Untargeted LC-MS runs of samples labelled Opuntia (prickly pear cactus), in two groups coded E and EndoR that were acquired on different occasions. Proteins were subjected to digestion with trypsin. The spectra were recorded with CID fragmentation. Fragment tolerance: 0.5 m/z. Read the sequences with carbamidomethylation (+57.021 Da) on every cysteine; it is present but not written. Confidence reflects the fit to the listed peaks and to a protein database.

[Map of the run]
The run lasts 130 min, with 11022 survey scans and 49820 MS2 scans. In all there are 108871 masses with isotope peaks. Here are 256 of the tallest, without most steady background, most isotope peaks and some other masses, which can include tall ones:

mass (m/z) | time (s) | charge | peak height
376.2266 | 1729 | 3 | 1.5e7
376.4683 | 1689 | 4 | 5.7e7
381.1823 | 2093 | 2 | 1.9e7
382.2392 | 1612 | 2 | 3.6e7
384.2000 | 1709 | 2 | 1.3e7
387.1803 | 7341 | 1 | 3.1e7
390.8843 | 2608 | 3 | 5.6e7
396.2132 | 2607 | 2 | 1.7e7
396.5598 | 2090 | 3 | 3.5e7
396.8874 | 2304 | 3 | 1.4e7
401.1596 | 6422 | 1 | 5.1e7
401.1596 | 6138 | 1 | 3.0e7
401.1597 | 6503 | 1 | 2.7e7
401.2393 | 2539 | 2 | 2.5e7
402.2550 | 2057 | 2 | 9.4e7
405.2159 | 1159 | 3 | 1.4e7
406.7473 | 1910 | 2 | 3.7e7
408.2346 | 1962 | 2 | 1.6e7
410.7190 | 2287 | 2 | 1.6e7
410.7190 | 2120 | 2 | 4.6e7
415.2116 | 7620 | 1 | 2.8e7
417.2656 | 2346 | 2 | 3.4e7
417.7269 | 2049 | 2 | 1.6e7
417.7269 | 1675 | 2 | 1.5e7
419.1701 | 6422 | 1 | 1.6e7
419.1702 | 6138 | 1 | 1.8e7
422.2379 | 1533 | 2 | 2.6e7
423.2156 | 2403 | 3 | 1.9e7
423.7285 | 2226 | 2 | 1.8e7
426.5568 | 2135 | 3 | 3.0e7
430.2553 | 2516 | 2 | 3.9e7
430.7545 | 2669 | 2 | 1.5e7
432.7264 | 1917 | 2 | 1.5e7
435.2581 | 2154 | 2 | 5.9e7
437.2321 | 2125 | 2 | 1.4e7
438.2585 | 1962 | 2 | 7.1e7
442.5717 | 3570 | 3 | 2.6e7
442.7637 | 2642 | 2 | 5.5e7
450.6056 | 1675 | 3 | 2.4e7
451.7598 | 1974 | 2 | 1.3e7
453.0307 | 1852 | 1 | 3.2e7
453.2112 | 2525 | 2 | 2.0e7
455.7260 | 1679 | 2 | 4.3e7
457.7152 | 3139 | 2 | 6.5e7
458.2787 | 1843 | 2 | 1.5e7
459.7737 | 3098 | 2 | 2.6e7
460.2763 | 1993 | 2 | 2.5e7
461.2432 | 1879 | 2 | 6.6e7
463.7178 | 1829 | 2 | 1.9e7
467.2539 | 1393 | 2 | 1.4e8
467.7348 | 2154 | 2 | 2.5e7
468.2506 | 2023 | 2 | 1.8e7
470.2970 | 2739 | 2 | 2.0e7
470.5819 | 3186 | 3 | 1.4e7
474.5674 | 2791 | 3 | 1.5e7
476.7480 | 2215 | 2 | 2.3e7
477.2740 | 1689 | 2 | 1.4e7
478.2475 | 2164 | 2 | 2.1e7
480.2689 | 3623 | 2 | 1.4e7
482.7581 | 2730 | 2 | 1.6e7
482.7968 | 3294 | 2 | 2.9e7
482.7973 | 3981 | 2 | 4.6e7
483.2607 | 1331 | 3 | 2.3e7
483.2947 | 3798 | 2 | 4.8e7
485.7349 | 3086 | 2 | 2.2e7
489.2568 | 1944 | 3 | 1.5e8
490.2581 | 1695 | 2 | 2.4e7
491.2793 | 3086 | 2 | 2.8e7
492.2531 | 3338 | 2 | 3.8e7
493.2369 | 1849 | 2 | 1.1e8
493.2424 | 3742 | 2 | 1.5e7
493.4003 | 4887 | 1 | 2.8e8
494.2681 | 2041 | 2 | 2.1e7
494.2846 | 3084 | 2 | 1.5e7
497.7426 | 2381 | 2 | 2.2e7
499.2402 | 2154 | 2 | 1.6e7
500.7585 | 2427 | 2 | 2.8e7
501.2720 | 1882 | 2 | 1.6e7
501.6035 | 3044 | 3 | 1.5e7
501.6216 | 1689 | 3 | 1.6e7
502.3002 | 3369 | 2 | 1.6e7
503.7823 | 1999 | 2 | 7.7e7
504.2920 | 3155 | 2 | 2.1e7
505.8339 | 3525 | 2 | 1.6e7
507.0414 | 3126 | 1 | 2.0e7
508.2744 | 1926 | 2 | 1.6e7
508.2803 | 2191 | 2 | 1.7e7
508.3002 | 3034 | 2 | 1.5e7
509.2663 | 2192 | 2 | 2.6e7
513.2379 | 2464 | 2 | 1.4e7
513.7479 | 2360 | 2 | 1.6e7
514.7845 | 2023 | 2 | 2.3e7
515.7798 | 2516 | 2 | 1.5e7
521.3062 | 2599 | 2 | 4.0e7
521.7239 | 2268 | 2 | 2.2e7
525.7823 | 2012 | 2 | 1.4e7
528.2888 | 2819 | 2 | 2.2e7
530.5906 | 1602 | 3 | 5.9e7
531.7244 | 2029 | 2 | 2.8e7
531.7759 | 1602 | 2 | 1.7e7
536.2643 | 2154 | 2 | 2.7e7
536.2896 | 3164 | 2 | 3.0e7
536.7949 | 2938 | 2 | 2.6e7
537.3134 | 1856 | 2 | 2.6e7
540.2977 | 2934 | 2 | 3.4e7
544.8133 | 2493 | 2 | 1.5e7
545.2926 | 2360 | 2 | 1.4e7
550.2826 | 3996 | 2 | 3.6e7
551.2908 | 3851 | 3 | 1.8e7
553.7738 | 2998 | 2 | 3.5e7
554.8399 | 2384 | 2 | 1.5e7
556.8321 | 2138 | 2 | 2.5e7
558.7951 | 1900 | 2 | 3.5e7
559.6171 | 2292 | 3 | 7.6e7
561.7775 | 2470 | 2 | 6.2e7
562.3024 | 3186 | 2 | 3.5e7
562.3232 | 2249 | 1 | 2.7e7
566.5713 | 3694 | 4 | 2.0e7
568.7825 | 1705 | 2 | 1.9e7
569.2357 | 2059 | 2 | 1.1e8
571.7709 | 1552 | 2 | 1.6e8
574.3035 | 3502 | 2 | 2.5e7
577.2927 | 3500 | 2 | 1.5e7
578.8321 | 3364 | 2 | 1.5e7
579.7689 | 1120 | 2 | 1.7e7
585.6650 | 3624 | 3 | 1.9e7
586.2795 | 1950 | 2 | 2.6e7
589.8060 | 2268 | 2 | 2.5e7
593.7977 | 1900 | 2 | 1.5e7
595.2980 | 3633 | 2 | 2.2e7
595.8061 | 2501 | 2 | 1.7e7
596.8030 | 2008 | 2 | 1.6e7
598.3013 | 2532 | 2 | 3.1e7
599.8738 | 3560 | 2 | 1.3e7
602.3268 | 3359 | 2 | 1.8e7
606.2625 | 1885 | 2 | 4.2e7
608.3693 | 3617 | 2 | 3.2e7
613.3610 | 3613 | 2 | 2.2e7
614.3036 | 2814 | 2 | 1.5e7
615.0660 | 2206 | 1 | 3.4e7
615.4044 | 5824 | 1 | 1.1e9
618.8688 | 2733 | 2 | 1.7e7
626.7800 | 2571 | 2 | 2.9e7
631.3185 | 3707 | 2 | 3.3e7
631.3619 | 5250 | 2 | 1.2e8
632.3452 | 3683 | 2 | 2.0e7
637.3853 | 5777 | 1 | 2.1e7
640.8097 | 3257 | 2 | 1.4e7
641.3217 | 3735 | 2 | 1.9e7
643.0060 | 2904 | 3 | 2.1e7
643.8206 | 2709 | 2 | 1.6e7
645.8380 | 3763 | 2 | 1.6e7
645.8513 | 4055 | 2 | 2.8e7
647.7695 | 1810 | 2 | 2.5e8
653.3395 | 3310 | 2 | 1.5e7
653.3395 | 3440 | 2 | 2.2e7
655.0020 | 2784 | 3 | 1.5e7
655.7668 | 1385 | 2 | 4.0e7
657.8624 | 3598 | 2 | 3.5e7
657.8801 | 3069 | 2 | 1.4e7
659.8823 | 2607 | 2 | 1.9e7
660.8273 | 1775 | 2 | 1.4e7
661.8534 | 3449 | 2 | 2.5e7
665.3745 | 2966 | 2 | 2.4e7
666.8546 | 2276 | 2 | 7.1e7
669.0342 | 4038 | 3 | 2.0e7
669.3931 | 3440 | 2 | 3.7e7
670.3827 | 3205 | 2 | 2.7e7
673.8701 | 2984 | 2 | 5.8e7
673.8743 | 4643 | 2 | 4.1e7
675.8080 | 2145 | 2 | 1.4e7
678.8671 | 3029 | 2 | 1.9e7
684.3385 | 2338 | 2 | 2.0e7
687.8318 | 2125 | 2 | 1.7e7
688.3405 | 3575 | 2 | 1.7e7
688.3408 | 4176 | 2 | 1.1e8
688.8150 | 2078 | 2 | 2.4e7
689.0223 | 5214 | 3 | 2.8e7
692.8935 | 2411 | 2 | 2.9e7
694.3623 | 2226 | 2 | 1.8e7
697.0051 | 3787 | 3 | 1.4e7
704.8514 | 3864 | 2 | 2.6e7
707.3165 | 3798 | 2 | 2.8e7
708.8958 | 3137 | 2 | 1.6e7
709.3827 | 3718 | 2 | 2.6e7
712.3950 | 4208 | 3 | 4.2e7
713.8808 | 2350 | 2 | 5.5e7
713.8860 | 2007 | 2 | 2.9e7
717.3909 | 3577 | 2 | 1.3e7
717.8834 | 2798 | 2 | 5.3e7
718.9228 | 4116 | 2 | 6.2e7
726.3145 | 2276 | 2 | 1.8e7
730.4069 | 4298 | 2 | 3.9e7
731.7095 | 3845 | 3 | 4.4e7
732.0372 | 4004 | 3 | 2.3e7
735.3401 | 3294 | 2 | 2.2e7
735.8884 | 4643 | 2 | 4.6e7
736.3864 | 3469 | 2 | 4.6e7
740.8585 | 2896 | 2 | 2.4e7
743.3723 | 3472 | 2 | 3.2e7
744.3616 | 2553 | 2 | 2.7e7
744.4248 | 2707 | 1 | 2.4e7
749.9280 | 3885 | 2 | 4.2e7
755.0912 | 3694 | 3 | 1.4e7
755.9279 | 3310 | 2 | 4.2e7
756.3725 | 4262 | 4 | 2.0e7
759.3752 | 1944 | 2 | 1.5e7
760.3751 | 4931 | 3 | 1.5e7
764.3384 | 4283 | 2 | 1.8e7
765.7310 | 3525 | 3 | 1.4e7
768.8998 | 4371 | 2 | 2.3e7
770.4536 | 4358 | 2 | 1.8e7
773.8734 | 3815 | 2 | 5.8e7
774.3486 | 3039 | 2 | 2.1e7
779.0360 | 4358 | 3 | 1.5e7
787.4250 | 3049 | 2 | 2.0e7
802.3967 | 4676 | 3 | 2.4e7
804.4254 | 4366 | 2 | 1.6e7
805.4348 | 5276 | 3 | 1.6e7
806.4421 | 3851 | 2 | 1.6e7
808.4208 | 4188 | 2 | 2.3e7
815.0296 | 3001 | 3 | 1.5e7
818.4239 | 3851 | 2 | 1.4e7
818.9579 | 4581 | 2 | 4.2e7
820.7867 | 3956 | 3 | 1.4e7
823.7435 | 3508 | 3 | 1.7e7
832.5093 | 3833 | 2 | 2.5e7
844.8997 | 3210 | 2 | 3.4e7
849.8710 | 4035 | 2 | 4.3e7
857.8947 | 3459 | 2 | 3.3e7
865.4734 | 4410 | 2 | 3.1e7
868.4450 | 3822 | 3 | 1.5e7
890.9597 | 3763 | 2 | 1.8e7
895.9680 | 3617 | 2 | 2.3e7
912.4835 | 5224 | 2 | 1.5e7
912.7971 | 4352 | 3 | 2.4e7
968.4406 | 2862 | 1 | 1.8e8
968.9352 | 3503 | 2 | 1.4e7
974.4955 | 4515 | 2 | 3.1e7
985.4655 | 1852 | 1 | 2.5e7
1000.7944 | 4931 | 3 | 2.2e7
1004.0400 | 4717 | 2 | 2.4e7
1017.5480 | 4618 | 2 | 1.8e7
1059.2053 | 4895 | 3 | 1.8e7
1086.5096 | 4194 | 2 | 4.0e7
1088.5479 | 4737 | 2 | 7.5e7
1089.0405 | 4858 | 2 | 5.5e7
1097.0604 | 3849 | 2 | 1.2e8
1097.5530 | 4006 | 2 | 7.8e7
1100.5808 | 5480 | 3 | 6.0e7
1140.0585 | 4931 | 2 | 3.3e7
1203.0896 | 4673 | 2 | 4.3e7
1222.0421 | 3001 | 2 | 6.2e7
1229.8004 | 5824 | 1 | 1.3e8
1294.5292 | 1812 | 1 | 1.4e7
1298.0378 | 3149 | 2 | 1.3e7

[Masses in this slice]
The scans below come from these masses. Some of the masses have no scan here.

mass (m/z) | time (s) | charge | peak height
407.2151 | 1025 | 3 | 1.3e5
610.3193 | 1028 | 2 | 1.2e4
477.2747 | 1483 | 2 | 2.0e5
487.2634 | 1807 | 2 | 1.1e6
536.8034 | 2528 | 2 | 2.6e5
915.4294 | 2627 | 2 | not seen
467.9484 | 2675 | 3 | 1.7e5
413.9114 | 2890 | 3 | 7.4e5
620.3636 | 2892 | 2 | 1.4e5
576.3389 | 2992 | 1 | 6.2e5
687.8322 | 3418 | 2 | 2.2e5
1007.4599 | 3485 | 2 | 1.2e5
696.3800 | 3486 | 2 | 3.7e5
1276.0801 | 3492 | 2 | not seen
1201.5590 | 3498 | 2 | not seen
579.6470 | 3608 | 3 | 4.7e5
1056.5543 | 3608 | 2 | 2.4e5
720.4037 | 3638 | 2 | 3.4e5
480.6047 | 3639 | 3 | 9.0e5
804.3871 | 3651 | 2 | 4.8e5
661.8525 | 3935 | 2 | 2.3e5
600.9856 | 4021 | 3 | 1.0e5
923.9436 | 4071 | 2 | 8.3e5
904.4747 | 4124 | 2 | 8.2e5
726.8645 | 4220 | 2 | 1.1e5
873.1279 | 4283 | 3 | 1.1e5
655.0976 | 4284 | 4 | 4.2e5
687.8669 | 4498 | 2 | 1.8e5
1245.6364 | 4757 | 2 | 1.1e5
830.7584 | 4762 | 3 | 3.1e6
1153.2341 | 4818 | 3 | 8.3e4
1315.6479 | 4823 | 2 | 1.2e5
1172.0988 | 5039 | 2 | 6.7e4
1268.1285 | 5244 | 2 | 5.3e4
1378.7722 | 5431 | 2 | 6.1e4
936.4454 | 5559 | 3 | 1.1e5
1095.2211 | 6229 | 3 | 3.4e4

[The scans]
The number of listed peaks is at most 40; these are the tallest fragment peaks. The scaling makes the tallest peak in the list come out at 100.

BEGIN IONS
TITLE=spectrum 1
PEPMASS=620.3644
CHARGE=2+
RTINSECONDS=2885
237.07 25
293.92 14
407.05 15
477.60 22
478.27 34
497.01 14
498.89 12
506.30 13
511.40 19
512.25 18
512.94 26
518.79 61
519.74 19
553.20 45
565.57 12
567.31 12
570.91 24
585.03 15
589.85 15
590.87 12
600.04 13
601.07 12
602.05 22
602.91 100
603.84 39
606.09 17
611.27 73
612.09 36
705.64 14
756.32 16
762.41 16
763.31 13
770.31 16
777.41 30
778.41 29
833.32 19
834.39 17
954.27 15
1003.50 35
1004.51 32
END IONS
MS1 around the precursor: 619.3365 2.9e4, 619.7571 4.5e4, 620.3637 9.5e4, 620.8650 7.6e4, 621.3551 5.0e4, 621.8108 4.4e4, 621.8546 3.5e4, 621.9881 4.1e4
Likeliest peptide: VHGLAGVFAAGLK
Assignment confidence: very high
Interpreted peaks: 611.27 is precursor-H2O++ | 1003.50 is y11 | 478.27 is b5 | 237.07 is b2 | 570.91 is y12++ | 833.32 is y9 | 762.41 is y8 | 407.05 is b4

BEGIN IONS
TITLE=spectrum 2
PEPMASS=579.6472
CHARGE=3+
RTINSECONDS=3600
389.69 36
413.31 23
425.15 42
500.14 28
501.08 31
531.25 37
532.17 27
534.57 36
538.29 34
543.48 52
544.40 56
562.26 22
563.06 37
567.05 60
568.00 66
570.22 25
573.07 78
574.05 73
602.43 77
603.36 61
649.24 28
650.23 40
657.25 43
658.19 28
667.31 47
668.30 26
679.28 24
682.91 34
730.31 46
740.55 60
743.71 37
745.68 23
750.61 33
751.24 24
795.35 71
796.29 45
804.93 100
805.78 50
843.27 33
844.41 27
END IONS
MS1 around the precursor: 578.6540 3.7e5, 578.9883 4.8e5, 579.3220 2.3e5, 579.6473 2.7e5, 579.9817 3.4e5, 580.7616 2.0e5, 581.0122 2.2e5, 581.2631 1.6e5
Likeliest peptide: KEDQLASAVQELLHR
Assignment confidence: very high
Interpreted peaks: 804.93 is y14++ | 795.35 is y6 | 740.55 is y13++ | 667.31 is y5 | 796.29 is y6 13C | 425.15 is y3 | 682.91 is y12++ | 538.29 is y4 | 843.27 is b8 | 501.08 is b4 | 649.24 is y5-H2O | 413.31 is b8-H2O++ or y11+++ | 562.26 is y10++

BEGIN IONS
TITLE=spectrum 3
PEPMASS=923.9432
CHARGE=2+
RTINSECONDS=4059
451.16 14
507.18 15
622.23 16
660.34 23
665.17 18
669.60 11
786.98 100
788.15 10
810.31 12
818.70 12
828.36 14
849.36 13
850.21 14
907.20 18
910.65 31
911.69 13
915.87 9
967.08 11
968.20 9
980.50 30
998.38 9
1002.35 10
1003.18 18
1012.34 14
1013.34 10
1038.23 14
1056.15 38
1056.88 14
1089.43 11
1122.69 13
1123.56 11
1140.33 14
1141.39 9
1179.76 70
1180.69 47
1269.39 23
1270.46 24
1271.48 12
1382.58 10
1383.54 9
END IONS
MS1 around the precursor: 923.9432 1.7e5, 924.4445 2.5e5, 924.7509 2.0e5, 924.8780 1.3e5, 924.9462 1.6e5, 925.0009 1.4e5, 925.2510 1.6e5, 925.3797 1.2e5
Likeliest peptide: MYGLIEQYNLN[+0.9840]GQFR
Assignment confidence: high
Interpreted peaks: 1269.39 is y10 | 622.23 is y5 | 507.18 is y4 | 1140.33 is y9 | 1012.34 is y8 | 849.36 is y7 | 1382.58 is y11 | 1013.34 is y8 13C | 998.38 is b8 | 1141.39 is y9 13C | 1383.54 is y11 13C

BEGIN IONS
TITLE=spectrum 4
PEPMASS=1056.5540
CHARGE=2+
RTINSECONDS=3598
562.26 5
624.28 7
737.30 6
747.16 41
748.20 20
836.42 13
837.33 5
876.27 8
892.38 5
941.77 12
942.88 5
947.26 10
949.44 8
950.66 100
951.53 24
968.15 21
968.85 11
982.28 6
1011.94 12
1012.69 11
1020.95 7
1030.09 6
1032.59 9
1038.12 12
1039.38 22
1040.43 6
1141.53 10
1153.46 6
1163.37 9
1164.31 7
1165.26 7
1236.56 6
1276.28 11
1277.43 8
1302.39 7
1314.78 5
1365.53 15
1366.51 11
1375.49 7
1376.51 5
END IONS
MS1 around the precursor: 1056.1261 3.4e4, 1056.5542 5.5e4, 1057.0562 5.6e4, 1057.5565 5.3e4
Likeliest peptide: VIPSGGIIVLTDAEPNTCGAK
Assignment confidence: high
Interpreted peaks: 950.66 is y19++ | 747.16 is y7 | 748.20 is y7 13C | 1365.53 is b14 | 836.42 is b9 | 1366.51 is b14 13C | 947.26 is y9 | 1032.59 is b11-H2O | 1163.37 is y11 | 949.44 is b10 | 876.27 is y8 | 1164.31 is y11 13C | 624.28 is b7 | 1375.49 is y13 | 1236.56 is b13 | 737.30 is b8 | 837.33 is b9 13C | 1376.51 is y13 13C

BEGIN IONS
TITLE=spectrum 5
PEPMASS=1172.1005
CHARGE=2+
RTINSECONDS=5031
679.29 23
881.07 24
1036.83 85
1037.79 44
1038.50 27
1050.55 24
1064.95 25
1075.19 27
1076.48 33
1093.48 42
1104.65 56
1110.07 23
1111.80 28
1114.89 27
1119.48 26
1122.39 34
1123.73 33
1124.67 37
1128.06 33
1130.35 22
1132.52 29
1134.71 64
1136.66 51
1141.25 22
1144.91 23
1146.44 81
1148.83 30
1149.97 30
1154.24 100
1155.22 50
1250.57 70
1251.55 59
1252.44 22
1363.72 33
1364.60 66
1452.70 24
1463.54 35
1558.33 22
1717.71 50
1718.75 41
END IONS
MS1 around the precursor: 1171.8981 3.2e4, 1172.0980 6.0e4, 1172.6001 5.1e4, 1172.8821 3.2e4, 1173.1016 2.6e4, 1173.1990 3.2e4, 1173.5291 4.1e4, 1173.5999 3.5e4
Likeliest peptide: YEGEFPSAVLGATQLTYLDLR
Assignment confidence: high
Interpreted peaks: 1250.57 is y11 | 1251.55 is y11 13C | 1717.71 is y16 | 1093.48 is b10 | 1718.75 is y16 13C | 1122.39 is y9 | 1363.72 is y12 | 1132.52 is b11-H2O | 679.29 is y5

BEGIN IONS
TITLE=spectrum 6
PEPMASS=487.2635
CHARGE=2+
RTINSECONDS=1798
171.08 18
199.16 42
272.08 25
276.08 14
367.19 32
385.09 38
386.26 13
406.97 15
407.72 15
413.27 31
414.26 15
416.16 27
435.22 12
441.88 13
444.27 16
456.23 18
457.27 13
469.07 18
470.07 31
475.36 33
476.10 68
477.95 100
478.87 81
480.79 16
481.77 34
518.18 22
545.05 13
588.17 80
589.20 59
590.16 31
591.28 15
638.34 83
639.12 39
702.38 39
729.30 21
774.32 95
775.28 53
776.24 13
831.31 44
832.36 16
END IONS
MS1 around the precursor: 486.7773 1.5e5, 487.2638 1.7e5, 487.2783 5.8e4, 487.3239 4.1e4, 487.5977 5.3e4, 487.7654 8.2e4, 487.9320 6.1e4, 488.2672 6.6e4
Likeliest peptide: AAELAEIEK
Assignment confidence: very high
Interpreted peaks: 477.95 is precursor-H2O++ | 589.20 is y5 | 831.31 is y7 | 702.38 is y6 | 385.09 is b4 | 416.16 is y7++ | 272.08 is b3 | 518.18 is y4 | 456.23 is b5 | 832.36 is y7 13C | 276.08 is y2 | 386.26 is b4 13C

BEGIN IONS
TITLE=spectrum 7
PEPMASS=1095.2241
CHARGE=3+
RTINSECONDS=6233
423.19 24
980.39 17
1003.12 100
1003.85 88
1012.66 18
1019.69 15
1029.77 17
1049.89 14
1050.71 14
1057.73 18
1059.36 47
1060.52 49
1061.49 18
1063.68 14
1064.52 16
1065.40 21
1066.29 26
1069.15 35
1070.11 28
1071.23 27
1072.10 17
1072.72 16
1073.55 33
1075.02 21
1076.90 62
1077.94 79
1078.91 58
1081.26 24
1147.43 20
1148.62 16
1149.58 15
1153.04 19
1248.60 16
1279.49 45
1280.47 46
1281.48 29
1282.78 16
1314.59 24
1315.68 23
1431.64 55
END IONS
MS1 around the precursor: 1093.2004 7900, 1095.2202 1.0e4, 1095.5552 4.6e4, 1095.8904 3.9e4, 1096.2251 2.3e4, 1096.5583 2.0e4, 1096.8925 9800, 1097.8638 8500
Likeliest peptide: EAVEVEPILDALPNLEQYIYCSSAGVYLK
Assignment confidence: low
Interpreted peaks: 1003.12 is y17++ | 1431.64 is b26++ | 1059.36 is y18++ | 1279.49 is b12 | 1069.15 is b19++ | 1314.59 is y23++ | 423.19 is y3 | 1147.43 is y10 | 1153.04 is y20++ | 1012.66 is b18++ | 980.39 is b9 | 1148.62 is y10 13C

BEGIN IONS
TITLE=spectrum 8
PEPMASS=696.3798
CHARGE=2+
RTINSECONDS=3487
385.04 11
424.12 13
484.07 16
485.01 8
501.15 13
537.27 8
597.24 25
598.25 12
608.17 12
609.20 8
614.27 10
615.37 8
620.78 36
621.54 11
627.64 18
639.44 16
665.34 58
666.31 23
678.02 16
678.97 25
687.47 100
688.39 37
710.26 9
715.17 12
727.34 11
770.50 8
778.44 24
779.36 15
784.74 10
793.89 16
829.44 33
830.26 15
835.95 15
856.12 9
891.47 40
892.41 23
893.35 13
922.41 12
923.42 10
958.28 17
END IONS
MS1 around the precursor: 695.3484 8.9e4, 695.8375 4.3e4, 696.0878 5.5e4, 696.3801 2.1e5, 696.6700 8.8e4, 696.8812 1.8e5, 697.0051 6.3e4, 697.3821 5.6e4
Likeliest peptide: QSDAVLLGAIGGYK
Assignment confidence: high
Interpreted peaks: 687.47 is precursor-H2O++ | 665.34 is y7 | 891.47 is y9 | 597.24 is b6-NH3 | 778.44 is y8 | 666.31 is y7 13C | 892.41 is y9 13C | 484.07 is b5-NH3 | 779.36 is y8 13C | 501.15 is b5 | 424.12 is y4 | 608.17 is y6 | 598.25 is b6-NH3 13C | 385.04 is b4-NH3 | 727.34 is b7 | 614.27 is b6 | 537.27 is y5

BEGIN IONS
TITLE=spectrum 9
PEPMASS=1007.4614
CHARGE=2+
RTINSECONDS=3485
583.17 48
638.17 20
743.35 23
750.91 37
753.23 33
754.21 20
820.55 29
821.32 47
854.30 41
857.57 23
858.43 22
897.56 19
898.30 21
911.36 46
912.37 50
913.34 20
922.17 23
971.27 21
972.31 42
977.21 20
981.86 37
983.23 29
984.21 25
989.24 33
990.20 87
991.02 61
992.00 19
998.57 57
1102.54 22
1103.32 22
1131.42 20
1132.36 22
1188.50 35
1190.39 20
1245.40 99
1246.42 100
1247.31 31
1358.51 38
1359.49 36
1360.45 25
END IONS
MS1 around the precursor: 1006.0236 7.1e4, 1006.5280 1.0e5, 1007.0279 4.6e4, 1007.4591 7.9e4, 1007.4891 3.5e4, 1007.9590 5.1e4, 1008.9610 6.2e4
Likeliest peptide: YGSYGGALGGGYGTGLGMYGR
Assignment confidence: high
Interpreted peaks: 1245.40 is y13 | 998.57 is precursor-H2O++ | 583.17 is y5 | 911.36 is y9 | 854.30 is y8 | 1358.51 is y14 | 1359.49 is y14 13C | 1188.50 is y12 | 753.23 is y7 | 1132.36 is a13 | 1103.32 is b12 | 754.21 is y7 13C | 638.17 is b7-H2O | 1131.42 is y11 | 897.56 is y19++

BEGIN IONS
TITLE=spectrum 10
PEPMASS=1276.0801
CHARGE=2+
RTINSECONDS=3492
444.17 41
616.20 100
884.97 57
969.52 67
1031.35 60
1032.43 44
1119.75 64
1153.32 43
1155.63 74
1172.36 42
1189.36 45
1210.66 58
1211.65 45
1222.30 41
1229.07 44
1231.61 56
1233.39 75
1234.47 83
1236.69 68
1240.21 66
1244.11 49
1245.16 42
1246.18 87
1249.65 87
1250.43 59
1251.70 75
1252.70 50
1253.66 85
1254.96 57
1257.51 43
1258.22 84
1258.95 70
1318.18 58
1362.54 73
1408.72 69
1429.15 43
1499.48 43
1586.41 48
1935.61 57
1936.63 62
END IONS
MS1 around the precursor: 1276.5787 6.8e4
Likeliest peptide: EVAAFFAQTSHETTGGWDTAPDGR
Assignment confidence: moderate
Alternatives: EIAAFFGQTSHETTGGWDTAPDGR - very low
Another sequence also explains some of the peaks.
Interpreted peaks (top candidate): 616.20 is y6 | 1233.39 is y12 | 1362.54 is y13 | 1936.63 is b18 13C | 1031.35 is y10 | 1935.61 is b18 | 1586.41 is y15 | 1189.36 is b11 | 1032.43 is y10 13C | 1499.48 is y14 | 1172.36 is b11-NH3 | 444.17 is y4

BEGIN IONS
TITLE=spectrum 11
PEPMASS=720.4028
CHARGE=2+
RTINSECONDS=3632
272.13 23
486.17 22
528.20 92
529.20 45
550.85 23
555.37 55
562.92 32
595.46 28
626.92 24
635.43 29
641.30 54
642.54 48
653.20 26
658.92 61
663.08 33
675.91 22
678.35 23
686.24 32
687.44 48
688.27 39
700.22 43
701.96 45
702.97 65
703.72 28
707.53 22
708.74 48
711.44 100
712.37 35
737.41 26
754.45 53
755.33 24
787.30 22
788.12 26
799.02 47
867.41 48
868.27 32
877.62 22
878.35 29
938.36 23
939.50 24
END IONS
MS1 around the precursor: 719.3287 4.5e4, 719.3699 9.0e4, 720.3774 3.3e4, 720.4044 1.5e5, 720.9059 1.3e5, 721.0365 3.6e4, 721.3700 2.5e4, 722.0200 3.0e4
Likeliest peptide: DAEWALLIGAKPR
Assignment confidence: very high
Interpreted peaks: 711.44 is precursor-H2O++ | 528.20 is y5 | 641.30 is y6 | 754.45 is y7 | 867.41 is y8 | 663.08 is y12++ | 562.92 is y10++ | 868.27 is y8 13C | 686.24 is b6 | 737.41 is y7-NH3 | 755.33 is y7 13C | 272.13 is y2

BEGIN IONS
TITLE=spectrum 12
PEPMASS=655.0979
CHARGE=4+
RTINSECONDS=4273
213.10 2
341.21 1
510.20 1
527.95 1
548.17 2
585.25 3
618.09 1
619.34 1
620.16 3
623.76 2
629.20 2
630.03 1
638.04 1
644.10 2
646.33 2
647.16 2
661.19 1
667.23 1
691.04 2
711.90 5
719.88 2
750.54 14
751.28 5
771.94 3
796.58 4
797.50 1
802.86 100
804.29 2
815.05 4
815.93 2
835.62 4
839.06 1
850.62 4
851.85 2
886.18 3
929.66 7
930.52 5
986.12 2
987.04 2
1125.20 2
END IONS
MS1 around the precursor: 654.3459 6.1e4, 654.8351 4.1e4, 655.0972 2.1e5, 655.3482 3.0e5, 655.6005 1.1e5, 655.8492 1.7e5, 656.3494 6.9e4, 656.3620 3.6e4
Likeliest peptide: LVGVDYLSAASYEHLSPSHLAFLK
Assignment confidence: high
Interpreted peaks: 802.86 is y22+++ | 750.54 is y20+++ | 929.66 is y17++ | 835.62 is y23+++ | 815.05 is y14++ | 850.62 is y15++ | 886.18 is y16++ | 213.10 is b2 | 629.20 is b6-H2O | 986.12 is y18++

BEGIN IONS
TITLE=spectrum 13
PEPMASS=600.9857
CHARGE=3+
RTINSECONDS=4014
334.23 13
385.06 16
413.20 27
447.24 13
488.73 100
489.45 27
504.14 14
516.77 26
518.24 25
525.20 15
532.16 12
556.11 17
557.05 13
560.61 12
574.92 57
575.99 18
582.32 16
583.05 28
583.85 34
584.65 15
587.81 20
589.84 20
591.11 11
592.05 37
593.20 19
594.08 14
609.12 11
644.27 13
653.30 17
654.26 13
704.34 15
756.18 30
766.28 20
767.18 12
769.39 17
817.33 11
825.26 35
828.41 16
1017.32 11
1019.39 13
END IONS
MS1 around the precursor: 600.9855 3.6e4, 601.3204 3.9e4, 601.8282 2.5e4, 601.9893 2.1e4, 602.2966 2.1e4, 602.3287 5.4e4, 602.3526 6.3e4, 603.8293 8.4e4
Likeliest peptide: SGGHGVGWSPIIPYVFK
Assignment confidence: high
Interpreted peaks: 488.73 is y8++ | 574.92 is b12++ | 825.26 is b9 | 413.20 is b9++ | 518.24 is b11++ | 766.28 is y6 | 556.11 is y4 | 653.30 is y5 | 767.18 is y6 13C | 532.16 is y9++

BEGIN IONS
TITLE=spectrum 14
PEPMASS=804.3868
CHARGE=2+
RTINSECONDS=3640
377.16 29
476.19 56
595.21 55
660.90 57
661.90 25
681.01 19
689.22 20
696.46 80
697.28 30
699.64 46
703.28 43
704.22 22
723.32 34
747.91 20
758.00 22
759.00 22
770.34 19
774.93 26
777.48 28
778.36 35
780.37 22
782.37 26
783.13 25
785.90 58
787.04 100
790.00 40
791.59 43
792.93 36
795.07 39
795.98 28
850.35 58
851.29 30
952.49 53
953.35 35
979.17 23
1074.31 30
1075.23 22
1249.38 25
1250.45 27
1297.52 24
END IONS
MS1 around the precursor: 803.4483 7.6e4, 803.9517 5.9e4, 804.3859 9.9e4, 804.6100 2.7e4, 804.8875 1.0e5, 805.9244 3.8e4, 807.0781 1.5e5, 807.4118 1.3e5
Likeliest peptide: SEAAN[+0.9840]GNIFNIVSDR
Assignment confidence: high
Alternatives: SEAANGN[+0.9840]IFNIVSDR - very low
These differ only in where the modification sits.
Interpreted peaks (top candidate): 696.46 is y13++ | 850.35 is y7 | 660.90 is y12++ | 476.19 is y4 | 703.28 is y6 | 795.07 is precursor-H2O++ | 851.29 is y7 13C | 377.16 is y3 | 1249.38 is y11 | 704.22 is y6 13C

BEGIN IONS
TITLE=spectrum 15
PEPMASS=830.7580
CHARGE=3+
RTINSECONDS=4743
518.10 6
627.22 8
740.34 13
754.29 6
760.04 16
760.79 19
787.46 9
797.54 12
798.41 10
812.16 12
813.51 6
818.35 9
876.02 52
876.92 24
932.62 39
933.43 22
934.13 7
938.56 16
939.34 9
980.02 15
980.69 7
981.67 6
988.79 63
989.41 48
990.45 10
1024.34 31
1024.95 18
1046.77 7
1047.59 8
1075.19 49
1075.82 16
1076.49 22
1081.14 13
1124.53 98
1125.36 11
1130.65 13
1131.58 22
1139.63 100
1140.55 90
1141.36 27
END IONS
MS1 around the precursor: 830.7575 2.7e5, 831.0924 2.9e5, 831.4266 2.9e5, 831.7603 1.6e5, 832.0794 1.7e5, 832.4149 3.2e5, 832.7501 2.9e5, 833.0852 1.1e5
Likeliest peptide: VIEGDLLDDYQSMTIGFHVIPK
Assignment confidence: high
Interpreted peaks: 1139.63 is y20++ | 1124.53 is b20++ | 988.79 is y17++ | 876.02 is y15++ or b16++ | 1075.19 is y19++ | 932.62 is y16++ | 760.79 is y13++ | 760.04 is y20+++ | 980.02 is y17-H2O++ | 740.34 is y6 or b7 | 1130.65 is y20-H2O++ | 797.54 is y7 | 818.35 is y14++ | 627.22 is b6 | 1046.77 is y18++

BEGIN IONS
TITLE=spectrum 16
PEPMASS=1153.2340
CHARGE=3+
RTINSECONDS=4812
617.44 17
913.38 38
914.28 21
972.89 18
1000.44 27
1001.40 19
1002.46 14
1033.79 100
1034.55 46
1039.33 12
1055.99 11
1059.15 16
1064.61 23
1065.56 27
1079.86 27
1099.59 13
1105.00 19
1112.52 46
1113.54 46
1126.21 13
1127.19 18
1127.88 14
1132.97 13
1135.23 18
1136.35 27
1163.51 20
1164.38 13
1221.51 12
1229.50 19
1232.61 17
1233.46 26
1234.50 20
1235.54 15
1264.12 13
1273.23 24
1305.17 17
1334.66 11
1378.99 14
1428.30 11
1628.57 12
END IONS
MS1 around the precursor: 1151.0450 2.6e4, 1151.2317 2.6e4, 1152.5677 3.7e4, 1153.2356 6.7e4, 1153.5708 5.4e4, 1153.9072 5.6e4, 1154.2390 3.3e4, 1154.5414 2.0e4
Likeliest peptide: FEVDLVEVCHPNNCNIGLLAYSPLGGGNLTGK
Assignment confidence: low
Interpreted peaks: 1112.52 is b19++ | 913.38 is y10 | 1000.44 is y11 | 1273.23 is b22++ | 914.28 is y10 13C | 1163.51 is y12 | 1001.40 is y11 13C | 1229.50 is b21++ | 1264.12 is y24++ or b22-H2O++ | 1164.38 is y12 13C | 1055.99 is b18++

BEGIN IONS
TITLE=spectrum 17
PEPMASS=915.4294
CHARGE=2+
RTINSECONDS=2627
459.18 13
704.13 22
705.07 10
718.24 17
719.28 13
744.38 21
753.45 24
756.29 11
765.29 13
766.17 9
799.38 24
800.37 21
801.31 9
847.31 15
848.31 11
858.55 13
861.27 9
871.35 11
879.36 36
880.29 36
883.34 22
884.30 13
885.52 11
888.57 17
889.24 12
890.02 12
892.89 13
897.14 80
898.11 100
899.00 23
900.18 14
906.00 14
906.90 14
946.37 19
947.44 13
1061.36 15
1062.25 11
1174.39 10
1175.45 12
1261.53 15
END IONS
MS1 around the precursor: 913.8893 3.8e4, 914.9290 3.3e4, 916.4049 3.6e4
Likeliest peptide: APEGDNALDVEGSINEAK selected as M+1
Assignment confidence: moderate
Alternatives: GLEGERQNGEGEDAGRR - very low
Another sequence also explains some of the peaks.
Interpreted peaks (top candidate): 879.36 is y17++ | 883.34 is b9 | 946.37 is y9 | 718.24 is y7 | 847.31 is y8 | 1061.36 is y10 | 906.00 is precursor-H2O++ | 947.44 is y9 13C | 884.30 is b9 13C | 1062.25 is y10 13C | 1174.39 is y11

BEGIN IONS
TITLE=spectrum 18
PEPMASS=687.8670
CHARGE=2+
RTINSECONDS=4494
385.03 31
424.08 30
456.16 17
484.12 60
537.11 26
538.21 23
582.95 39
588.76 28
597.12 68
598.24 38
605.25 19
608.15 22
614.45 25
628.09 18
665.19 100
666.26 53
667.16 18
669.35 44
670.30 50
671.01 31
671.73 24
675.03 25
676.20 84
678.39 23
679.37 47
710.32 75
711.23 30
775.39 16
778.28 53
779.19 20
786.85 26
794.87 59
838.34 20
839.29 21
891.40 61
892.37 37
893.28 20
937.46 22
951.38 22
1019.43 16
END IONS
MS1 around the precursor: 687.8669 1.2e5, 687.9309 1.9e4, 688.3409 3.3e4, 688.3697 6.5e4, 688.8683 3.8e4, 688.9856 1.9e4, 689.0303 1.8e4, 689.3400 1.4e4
Relative to scan 8, the neutral mass is about 17.03 Da lighter. Shared peaks include that scan's y4, y5, y6, y7, y8 and y9. Shifted by that mass: that scan's b5 to 484.12, b6 to 597.12, b7 to 710.32.
Likeliest peptide: [-17.0265]-QSDAVLLGAIGGYK
Assignment confidence: very high
Interpreted peaks: 665.19 is y7 | 710.32 is b7 | 597.12 is b6 | 891.40 is y9 | 484.12 is b5 | 666.26 is y7 13C | 778.28 is y8 | 892.37 is y9 13C | 385.03 is b4 | 711.23 is b7 13C | 424.08 is y4 | 588.76 is y12++ | 537.11 is y5 | 951.38 is b10 | 608.15 is y6 | 838.34 is b9 | 779.19 is y8 13C | 456.16 is a5

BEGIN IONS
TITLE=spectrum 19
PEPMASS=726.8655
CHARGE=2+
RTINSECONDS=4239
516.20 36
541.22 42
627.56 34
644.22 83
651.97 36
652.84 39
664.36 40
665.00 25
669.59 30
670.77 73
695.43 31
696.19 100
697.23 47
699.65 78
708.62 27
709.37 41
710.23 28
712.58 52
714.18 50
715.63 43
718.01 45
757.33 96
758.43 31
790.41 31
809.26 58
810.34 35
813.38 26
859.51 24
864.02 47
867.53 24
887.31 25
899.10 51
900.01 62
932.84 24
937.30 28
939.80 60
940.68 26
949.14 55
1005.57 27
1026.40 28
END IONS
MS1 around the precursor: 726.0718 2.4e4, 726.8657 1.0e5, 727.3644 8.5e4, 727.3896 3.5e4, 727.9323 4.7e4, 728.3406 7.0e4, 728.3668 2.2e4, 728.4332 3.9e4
Likeliest peptide: unknown

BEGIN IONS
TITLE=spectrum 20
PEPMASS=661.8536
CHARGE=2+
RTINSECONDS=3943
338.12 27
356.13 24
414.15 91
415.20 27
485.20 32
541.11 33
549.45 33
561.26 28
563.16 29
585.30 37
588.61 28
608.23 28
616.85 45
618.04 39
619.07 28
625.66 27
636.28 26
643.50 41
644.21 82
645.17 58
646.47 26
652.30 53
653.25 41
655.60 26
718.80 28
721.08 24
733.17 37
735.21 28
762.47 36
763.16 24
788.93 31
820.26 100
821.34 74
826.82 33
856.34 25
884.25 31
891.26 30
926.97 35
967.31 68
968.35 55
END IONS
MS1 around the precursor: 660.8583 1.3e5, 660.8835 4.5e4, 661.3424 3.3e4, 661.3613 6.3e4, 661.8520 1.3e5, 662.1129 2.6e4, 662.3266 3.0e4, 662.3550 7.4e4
Likeliest peptide: ELLFSDGFPVAK
Assignment confidence: very high
Interpreted peaks: 820.26 is y8 | 414.15 is y4 | 967.31 is y9 | 733.17 is y7 | 485.20 is b4-H2O | 891.26 is b8-H2O | 561.26 is y5 | 415.20 is y4 13C | 338.12 is b3-H2O | 356.13 is b3

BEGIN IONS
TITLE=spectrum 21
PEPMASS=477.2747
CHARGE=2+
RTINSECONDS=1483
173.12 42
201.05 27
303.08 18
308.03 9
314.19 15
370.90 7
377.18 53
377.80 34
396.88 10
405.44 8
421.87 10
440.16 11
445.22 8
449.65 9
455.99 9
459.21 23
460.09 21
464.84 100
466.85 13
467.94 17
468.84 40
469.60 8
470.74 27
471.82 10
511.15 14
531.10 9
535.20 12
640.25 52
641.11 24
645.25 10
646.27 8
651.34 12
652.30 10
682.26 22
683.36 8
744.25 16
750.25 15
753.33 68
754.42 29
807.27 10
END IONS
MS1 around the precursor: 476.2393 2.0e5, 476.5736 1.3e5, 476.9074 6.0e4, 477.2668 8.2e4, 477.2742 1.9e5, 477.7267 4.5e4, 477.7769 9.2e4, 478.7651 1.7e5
Likeliest peptide: SLIEAHVGK
Assignment confidence: very high
Interpreted peaks: 753.33 is y7 | 377.18 is y7++ | 640.25 is y6 | 173.12 is a2 | 754.42 is y7 13C | 201.05 is b2 | 641.11 is y6 13C | 303.08 is y3 | 750.25 is b7 | 314.19 is b3 | 511.15 is y5 | 651.34 is b6 | 440.16 is y4 | 807.27 is b8

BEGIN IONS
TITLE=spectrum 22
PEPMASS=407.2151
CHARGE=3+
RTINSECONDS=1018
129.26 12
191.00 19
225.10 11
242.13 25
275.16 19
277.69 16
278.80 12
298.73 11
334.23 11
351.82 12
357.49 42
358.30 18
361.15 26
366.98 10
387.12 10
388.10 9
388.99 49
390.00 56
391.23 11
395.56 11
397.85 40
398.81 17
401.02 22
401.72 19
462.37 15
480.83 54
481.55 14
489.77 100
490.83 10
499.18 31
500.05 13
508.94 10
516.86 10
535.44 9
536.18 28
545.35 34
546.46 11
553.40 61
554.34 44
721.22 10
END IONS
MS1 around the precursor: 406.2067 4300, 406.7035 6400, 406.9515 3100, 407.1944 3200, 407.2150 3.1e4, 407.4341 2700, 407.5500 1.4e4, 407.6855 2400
Likeliest peptide: LQEQPAYDKK
Assignment confidence: high
Interpreted peaks: 489.77 is y8++ | 553.40 is y4 | 390.00 is y3 | 499.18 is b4 | 361.15 is y6++ | 242.13 is b2 | 275.16 is y2 | 500.05 is b4 13C | 334.23 is b6++ | 298.73 is b5++ | 225.10 is b2-NH3 | 721.22 is y6

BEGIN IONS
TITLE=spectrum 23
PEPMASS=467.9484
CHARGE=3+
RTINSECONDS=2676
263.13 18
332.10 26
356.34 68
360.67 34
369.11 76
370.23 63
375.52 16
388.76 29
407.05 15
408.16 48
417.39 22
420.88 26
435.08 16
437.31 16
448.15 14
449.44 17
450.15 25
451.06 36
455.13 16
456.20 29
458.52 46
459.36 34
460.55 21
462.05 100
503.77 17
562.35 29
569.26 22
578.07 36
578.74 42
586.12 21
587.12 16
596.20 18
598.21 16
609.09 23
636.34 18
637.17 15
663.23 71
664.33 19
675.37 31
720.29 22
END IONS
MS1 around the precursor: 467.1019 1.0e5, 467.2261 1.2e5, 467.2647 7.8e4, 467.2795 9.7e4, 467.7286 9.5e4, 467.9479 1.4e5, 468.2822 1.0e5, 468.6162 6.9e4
Likeliest peptide: LKDVLGITNTSLK
Assignment confidence: very high
Interpreted peaks: 462.05 is precursor-H2O+++ | 663.23 is y6 | 388.76 is y7++ | 456.20 is b4 | 562.35 is y5 | 332.10 is y6++ | 420.88 is b8++ | 569.26 is b5 | 417.39 is y8++ | 664.33 is y6 13C | 448.15 is y4

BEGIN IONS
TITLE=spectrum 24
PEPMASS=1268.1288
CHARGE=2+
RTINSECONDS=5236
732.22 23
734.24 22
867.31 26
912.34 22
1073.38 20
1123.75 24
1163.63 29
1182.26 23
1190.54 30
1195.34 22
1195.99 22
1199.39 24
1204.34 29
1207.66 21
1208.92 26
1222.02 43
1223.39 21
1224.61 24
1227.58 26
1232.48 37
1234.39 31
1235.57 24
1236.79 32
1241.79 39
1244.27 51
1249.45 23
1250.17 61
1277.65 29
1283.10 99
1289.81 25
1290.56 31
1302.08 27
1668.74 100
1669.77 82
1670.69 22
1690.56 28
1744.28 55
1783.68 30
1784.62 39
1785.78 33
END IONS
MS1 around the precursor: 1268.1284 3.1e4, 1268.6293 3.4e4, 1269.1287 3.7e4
Likeliest peptide: GVYAFTLDPMYGEFVLTQENIK
Assignment confidence: high
Interpreted peaks: 1668.74 is y14 | 1669.77 is y14 13C | 1784.62 is y15 13C | 1783.68 is y15 | 1277.65 is y11 | 1690.56 is b15 | 867.31 is b8 | 732.22 is y6 | 734.24 is b7-H2O | 1073.38 is y9-H2O or y18++

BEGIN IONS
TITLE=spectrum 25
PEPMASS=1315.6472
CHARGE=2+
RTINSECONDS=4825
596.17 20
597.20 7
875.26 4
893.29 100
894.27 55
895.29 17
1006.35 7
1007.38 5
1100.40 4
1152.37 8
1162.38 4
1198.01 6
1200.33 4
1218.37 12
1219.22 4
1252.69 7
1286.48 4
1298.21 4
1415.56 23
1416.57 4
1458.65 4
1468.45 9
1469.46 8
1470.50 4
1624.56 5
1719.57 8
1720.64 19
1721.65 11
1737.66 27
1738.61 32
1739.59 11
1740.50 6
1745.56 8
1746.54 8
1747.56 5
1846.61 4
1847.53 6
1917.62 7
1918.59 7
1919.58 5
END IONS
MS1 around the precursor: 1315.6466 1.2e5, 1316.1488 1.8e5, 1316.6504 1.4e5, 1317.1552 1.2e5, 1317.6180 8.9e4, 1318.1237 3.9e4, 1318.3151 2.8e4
Likeliest peptide: TSLVNVVATGGYSEDMIPTVGFNMK
Assignment confidence: high
Interpreted peaks: 893.29 is y8 | 894.27 is y8 13C | 1738.61 is b17 13C | 1737.66 is b17 | 596.17 is y5 or b6-H2O | 1720.64 is b17-NH3 | 1721.65 is b17-NH3 13C | 1468.45 is y13 | 1719.57 is b17-H2O | 1469.46 is y13 13C | 1746.54 is y16 13C | 1745.56 is y16 | 1252.69 is y11 | 1006.35 is y9 | 1847.53 is y17 13C | 1007.38 is y9 13C | 1624.56 is b16 | 1846.61 is y17 | 875.26 is y8-H2O | 1162.38 is b12

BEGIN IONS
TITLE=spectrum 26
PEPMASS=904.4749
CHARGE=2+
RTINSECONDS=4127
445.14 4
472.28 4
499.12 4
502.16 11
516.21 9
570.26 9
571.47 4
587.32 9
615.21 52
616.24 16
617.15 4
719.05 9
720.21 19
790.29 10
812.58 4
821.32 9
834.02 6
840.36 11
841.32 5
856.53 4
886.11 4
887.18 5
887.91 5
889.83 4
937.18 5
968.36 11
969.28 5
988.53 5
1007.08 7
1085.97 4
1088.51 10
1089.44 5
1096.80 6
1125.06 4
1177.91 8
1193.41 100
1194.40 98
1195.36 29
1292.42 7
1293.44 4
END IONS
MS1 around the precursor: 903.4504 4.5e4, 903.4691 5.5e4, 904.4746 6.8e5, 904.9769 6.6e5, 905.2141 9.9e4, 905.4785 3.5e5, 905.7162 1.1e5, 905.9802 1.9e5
Likeliest peptide: AIIFAVPGAFTPTCSQK
Assignment confidence: very high
Interpreted peaks: 1193.41 is y11 | 615.21 is b6 | 720.21 is y6 | 616.24 is b6 13C | 968.36 is y8 | 840.36 is b9 | 1088.51 is b11 | 516.21 is b5 | 821.32 is y7 | 587.32 is a6 | 1292.42 is y12 | 1089.44 is b11 13C | 969.28 is y8 13C | 841.32 is b9 13C | 1293.44 is y12 13C | 445.14 is b4

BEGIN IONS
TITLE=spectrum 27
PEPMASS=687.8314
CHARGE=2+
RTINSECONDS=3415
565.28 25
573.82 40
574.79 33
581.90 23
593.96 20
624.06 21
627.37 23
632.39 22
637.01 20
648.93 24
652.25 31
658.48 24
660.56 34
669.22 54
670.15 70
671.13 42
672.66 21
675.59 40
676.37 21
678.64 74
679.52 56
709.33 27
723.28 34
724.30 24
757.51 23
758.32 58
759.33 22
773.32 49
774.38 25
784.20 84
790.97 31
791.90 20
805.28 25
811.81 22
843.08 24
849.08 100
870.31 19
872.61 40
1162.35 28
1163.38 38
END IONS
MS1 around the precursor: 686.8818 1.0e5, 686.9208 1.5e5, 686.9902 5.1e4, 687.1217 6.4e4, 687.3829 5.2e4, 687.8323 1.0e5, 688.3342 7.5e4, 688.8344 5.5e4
Likeliest peptide: LVEYFADEFNK
Assignment confidence: high
Interpreted peaks: 678.64 is precursor-H2O++ | 723.28 is y6 | 652.25 is y5 | 1162.35 is y9 | 581.90 is y9++ | 870.31 is y7

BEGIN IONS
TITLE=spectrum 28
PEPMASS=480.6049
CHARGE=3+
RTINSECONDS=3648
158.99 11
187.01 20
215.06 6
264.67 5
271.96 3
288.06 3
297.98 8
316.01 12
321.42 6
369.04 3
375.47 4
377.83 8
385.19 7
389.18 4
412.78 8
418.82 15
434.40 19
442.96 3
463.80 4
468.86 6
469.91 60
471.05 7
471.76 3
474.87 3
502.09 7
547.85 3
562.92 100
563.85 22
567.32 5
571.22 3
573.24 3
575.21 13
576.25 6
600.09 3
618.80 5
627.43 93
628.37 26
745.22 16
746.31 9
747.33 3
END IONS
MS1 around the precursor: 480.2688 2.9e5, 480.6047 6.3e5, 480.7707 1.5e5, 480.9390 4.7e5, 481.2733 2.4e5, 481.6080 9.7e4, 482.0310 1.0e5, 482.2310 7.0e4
Likeliest peptide: DAEWALLIGAKPR
Assignment confidence: very high
Interpreted peaks: 562.92 is y10++ | 627.43 is y11++ | 469.91 is y9++ | 187.01 is b2 | 434.40 is y8++ | 418.82 is y11+++ | 316.01 is b3 | 158.99 is imm. W | 377.83 is y7++ | 297.98 is b3-H2O | 502.09 is b4 | 321.42 is y6++ | 288.06 is a3 | 271.96 is y2 | 573.24 is b5

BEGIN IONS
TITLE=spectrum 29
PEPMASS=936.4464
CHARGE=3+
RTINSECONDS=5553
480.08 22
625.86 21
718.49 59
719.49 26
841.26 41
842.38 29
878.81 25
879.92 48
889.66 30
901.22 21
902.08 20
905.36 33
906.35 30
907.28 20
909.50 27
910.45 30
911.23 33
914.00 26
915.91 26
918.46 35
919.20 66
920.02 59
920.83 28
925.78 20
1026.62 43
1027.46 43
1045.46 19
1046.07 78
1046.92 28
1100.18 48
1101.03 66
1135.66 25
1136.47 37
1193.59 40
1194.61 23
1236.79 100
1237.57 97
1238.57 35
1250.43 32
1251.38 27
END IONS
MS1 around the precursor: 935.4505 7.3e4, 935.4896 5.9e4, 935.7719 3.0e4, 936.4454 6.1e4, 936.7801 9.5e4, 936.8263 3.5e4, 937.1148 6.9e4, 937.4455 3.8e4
Likeliest peptide: DGYSDAFFQDLLGKPVDQLWSDYK
Assignment confidence: high
Interpreted peaks: 1236.79 is y21++ | 718.49 is y12++ | 1100.18 is y18++ | 1026.62 is y17++ | 1193.59 is y20++ | 1250.43 is y10 | 1251.38 is y10 13C | 1135.66 is y19++ | 625.86 is y10++

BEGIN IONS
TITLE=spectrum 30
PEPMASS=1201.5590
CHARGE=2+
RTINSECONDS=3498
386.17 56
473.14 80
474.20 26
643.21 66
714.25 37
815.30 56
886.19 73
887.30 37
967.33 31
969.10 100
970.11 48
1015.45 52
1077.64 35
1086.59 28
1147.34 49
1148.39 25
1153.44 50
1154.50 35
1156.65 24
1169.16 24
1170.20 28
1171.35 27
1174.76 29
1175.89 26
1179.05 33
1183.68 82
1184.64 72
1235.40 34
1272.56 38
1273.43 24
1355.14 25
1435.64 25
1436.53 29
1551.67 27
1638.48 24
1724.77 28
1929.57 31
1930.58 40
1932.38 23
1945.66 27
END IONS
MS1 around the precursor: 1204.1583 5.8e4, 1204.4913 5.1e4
Likeliest peptide: TENIGYSSDYGSLEATAGLSPGGR
Assignment confidence: high
Interpreted peaks: 473.14 is y5 | 886.19 is y10 | 643.21 is y7 | 815.30 is y9 | 386.17 is y4 | 1015.45 is y11 | 1272.56 is y14 | 714.25 is y8 | 887.30 is y10 13C | 967.33 is b9 | 1170.20 is b11-NH3 | 1724.77 is y18 | 1086.59 is y22++ | 474.20 is y5 13C | 1435.64 is y15 | 1273.43 is y14 13C

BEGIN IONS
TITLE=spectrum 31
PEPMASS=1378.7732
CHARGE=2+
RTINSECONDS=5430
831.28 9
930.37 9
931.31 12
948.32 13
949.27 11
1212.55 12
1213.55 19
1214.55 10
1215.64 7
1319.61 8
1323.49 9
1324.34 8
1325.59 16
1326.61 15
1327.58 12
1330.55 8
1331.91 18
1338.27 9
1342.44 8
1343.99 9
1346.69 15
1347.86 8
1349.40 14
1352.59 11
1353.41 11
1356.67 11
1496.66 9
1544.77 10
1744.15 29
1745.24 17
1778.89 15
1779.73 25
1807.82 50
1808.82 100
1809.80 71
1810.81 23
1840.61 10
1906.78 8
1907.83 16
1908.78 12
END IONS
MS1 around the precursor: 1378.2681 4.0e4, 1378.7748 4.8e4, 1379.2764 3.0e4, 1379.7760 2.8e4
Likeliest peptide: SIESVGLYVPGGTAVLPSTALMLAIPAK selected as M+1
Assignment confidence: low
Interpreted peaks: 1807.82 is y19 | 1213.55 is y25++ | 1325.59 is y13 | 1326.61 is y13 13C | 948.32 is b9 | 1212.55 is y12 | 931.31 is b9-NH3 | 831.28 is b8-H2O | 930.37 is b9-H2O | 1906.78 is y20

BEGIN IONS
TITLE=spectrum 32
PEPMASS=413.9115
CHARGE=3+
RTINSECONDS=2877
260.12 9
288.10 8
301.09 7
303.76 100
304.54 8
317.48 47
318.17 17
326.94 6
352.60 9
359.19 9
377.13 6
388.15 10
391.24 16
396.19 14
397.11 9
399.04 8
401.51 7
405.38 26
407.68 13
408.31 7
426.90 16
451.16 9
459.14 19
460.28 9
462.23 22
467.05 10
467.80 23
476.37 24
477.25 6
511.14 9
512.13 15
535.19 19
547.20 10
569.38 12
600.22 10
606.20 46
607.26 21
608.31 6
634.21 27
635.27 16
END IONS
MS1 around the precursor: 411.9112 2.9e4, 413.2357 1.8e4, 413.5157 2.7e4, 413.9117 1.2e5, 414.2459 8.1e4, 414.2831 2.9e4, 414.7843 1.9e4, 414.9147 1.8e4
Likeliest peptide: VHGLAGVFAAGLK
Assignment confidence: very high
Interpreted peaks: 303.76 is y6++ | 317.48 is b7++ | 606.20 is y6 | 634.21 is b7 | 462.23 is b10++ | 607.26 is y6 13C | 459.14 is y5 | 535.19 is b6 | 391.24 is b8++ | 426.90 is b9++ | 547.20 is b12++ | 388.15 is y4 | 260.12 is y2

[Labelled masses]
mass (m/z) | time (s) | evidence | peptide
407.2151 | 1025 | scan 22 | LQEQPAYDKK
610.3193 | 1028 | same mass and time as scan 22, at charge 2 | LQEQPAYDKK
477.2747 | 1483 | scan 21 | SLIEAHVGK
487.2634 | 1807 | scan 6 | AAELAEIEK
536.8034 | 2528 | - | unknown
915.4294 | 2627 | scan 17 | APEGDNALDVEGSINEAK selected as M+1 (uncertain)
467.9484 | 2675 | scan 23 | LKDVLGITNTSLK
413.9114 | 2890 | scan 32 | VHGLAGVFAAGLK
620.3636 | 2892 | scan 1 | VHGLAGVFAAGLK
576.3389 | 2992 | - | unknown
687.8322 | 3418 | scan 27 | LVEYFADEFNK
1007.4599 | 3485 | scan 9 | YGSYGGALGGGYGTGLGMYGR
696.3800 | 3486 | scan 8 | QSDAVLLGAIGGYK
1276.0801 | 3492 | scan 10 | EVAAFFAQTSHETTGGWDTAPDGR (uncertain)
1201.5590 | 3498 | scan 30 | TENIGYSSDYGSLEATAGLSPGGR
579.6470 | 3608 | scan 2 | KEDQLASAVQELLHR
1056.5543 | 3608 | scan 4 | VIPSGGIIVLTDAEPNTCGAK
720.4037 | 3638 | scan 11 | DAEWALLIGAKPR
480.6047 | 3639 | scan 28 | DAEWALLIGAKPR
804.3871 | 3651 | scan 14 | SEAAN[+0.9840]GNIFNIVSDR (site uncertain)
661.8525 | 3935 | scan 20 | ELLFSDGFPVAK
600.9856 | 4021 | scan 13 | SGGHGVGWSPIIPYVFK
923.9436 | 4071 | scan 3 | MYGLIEQYNLN[+0.9840]GQFR
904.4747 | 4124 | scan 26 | AIIFAVPGAFTPTCSQK
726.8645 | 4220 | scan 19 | unknown
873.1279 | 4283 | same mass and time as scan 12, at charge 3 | LVGVDYLSAASYEHLSPSHLAFLK
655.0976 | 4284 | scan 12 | LVGVDYLSAASYEHLSPSHLAFLK
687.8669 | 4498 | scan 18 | [-17.0265]-QSDAVLLGAIGGYK
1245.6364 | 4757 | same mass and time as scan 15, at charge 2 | VIEGDLLDDYQSMTIGFHVIPK
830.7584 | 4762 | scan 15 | VIEGDLLDDYQSMTIGFHVIPK
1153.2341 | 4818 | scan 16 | FEVDLVEVCHPNNCNIGLLAYSPLGGGNLTGK (uncertain)
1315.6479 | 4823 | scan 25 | TSLVNVVATGGYSEDMIPTVGFNMK
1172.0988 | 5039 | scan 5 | YEGEFPSAVLGATQLTYLDLR
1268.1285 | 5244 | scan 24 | GVYAFTLDPMYGEFVLTQENIK
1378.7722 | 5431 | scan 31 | SIESVGLYVPGGTAVLPSTALMLAIPAK selected as M+1 (uncertain)
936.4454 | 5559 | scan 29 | DGYSDAFFQDLLGKPVDQLWSDYK
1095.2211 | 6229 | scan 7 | EAVEVEPILDALPNLEQYIYCSSAGVYLK (uncertain)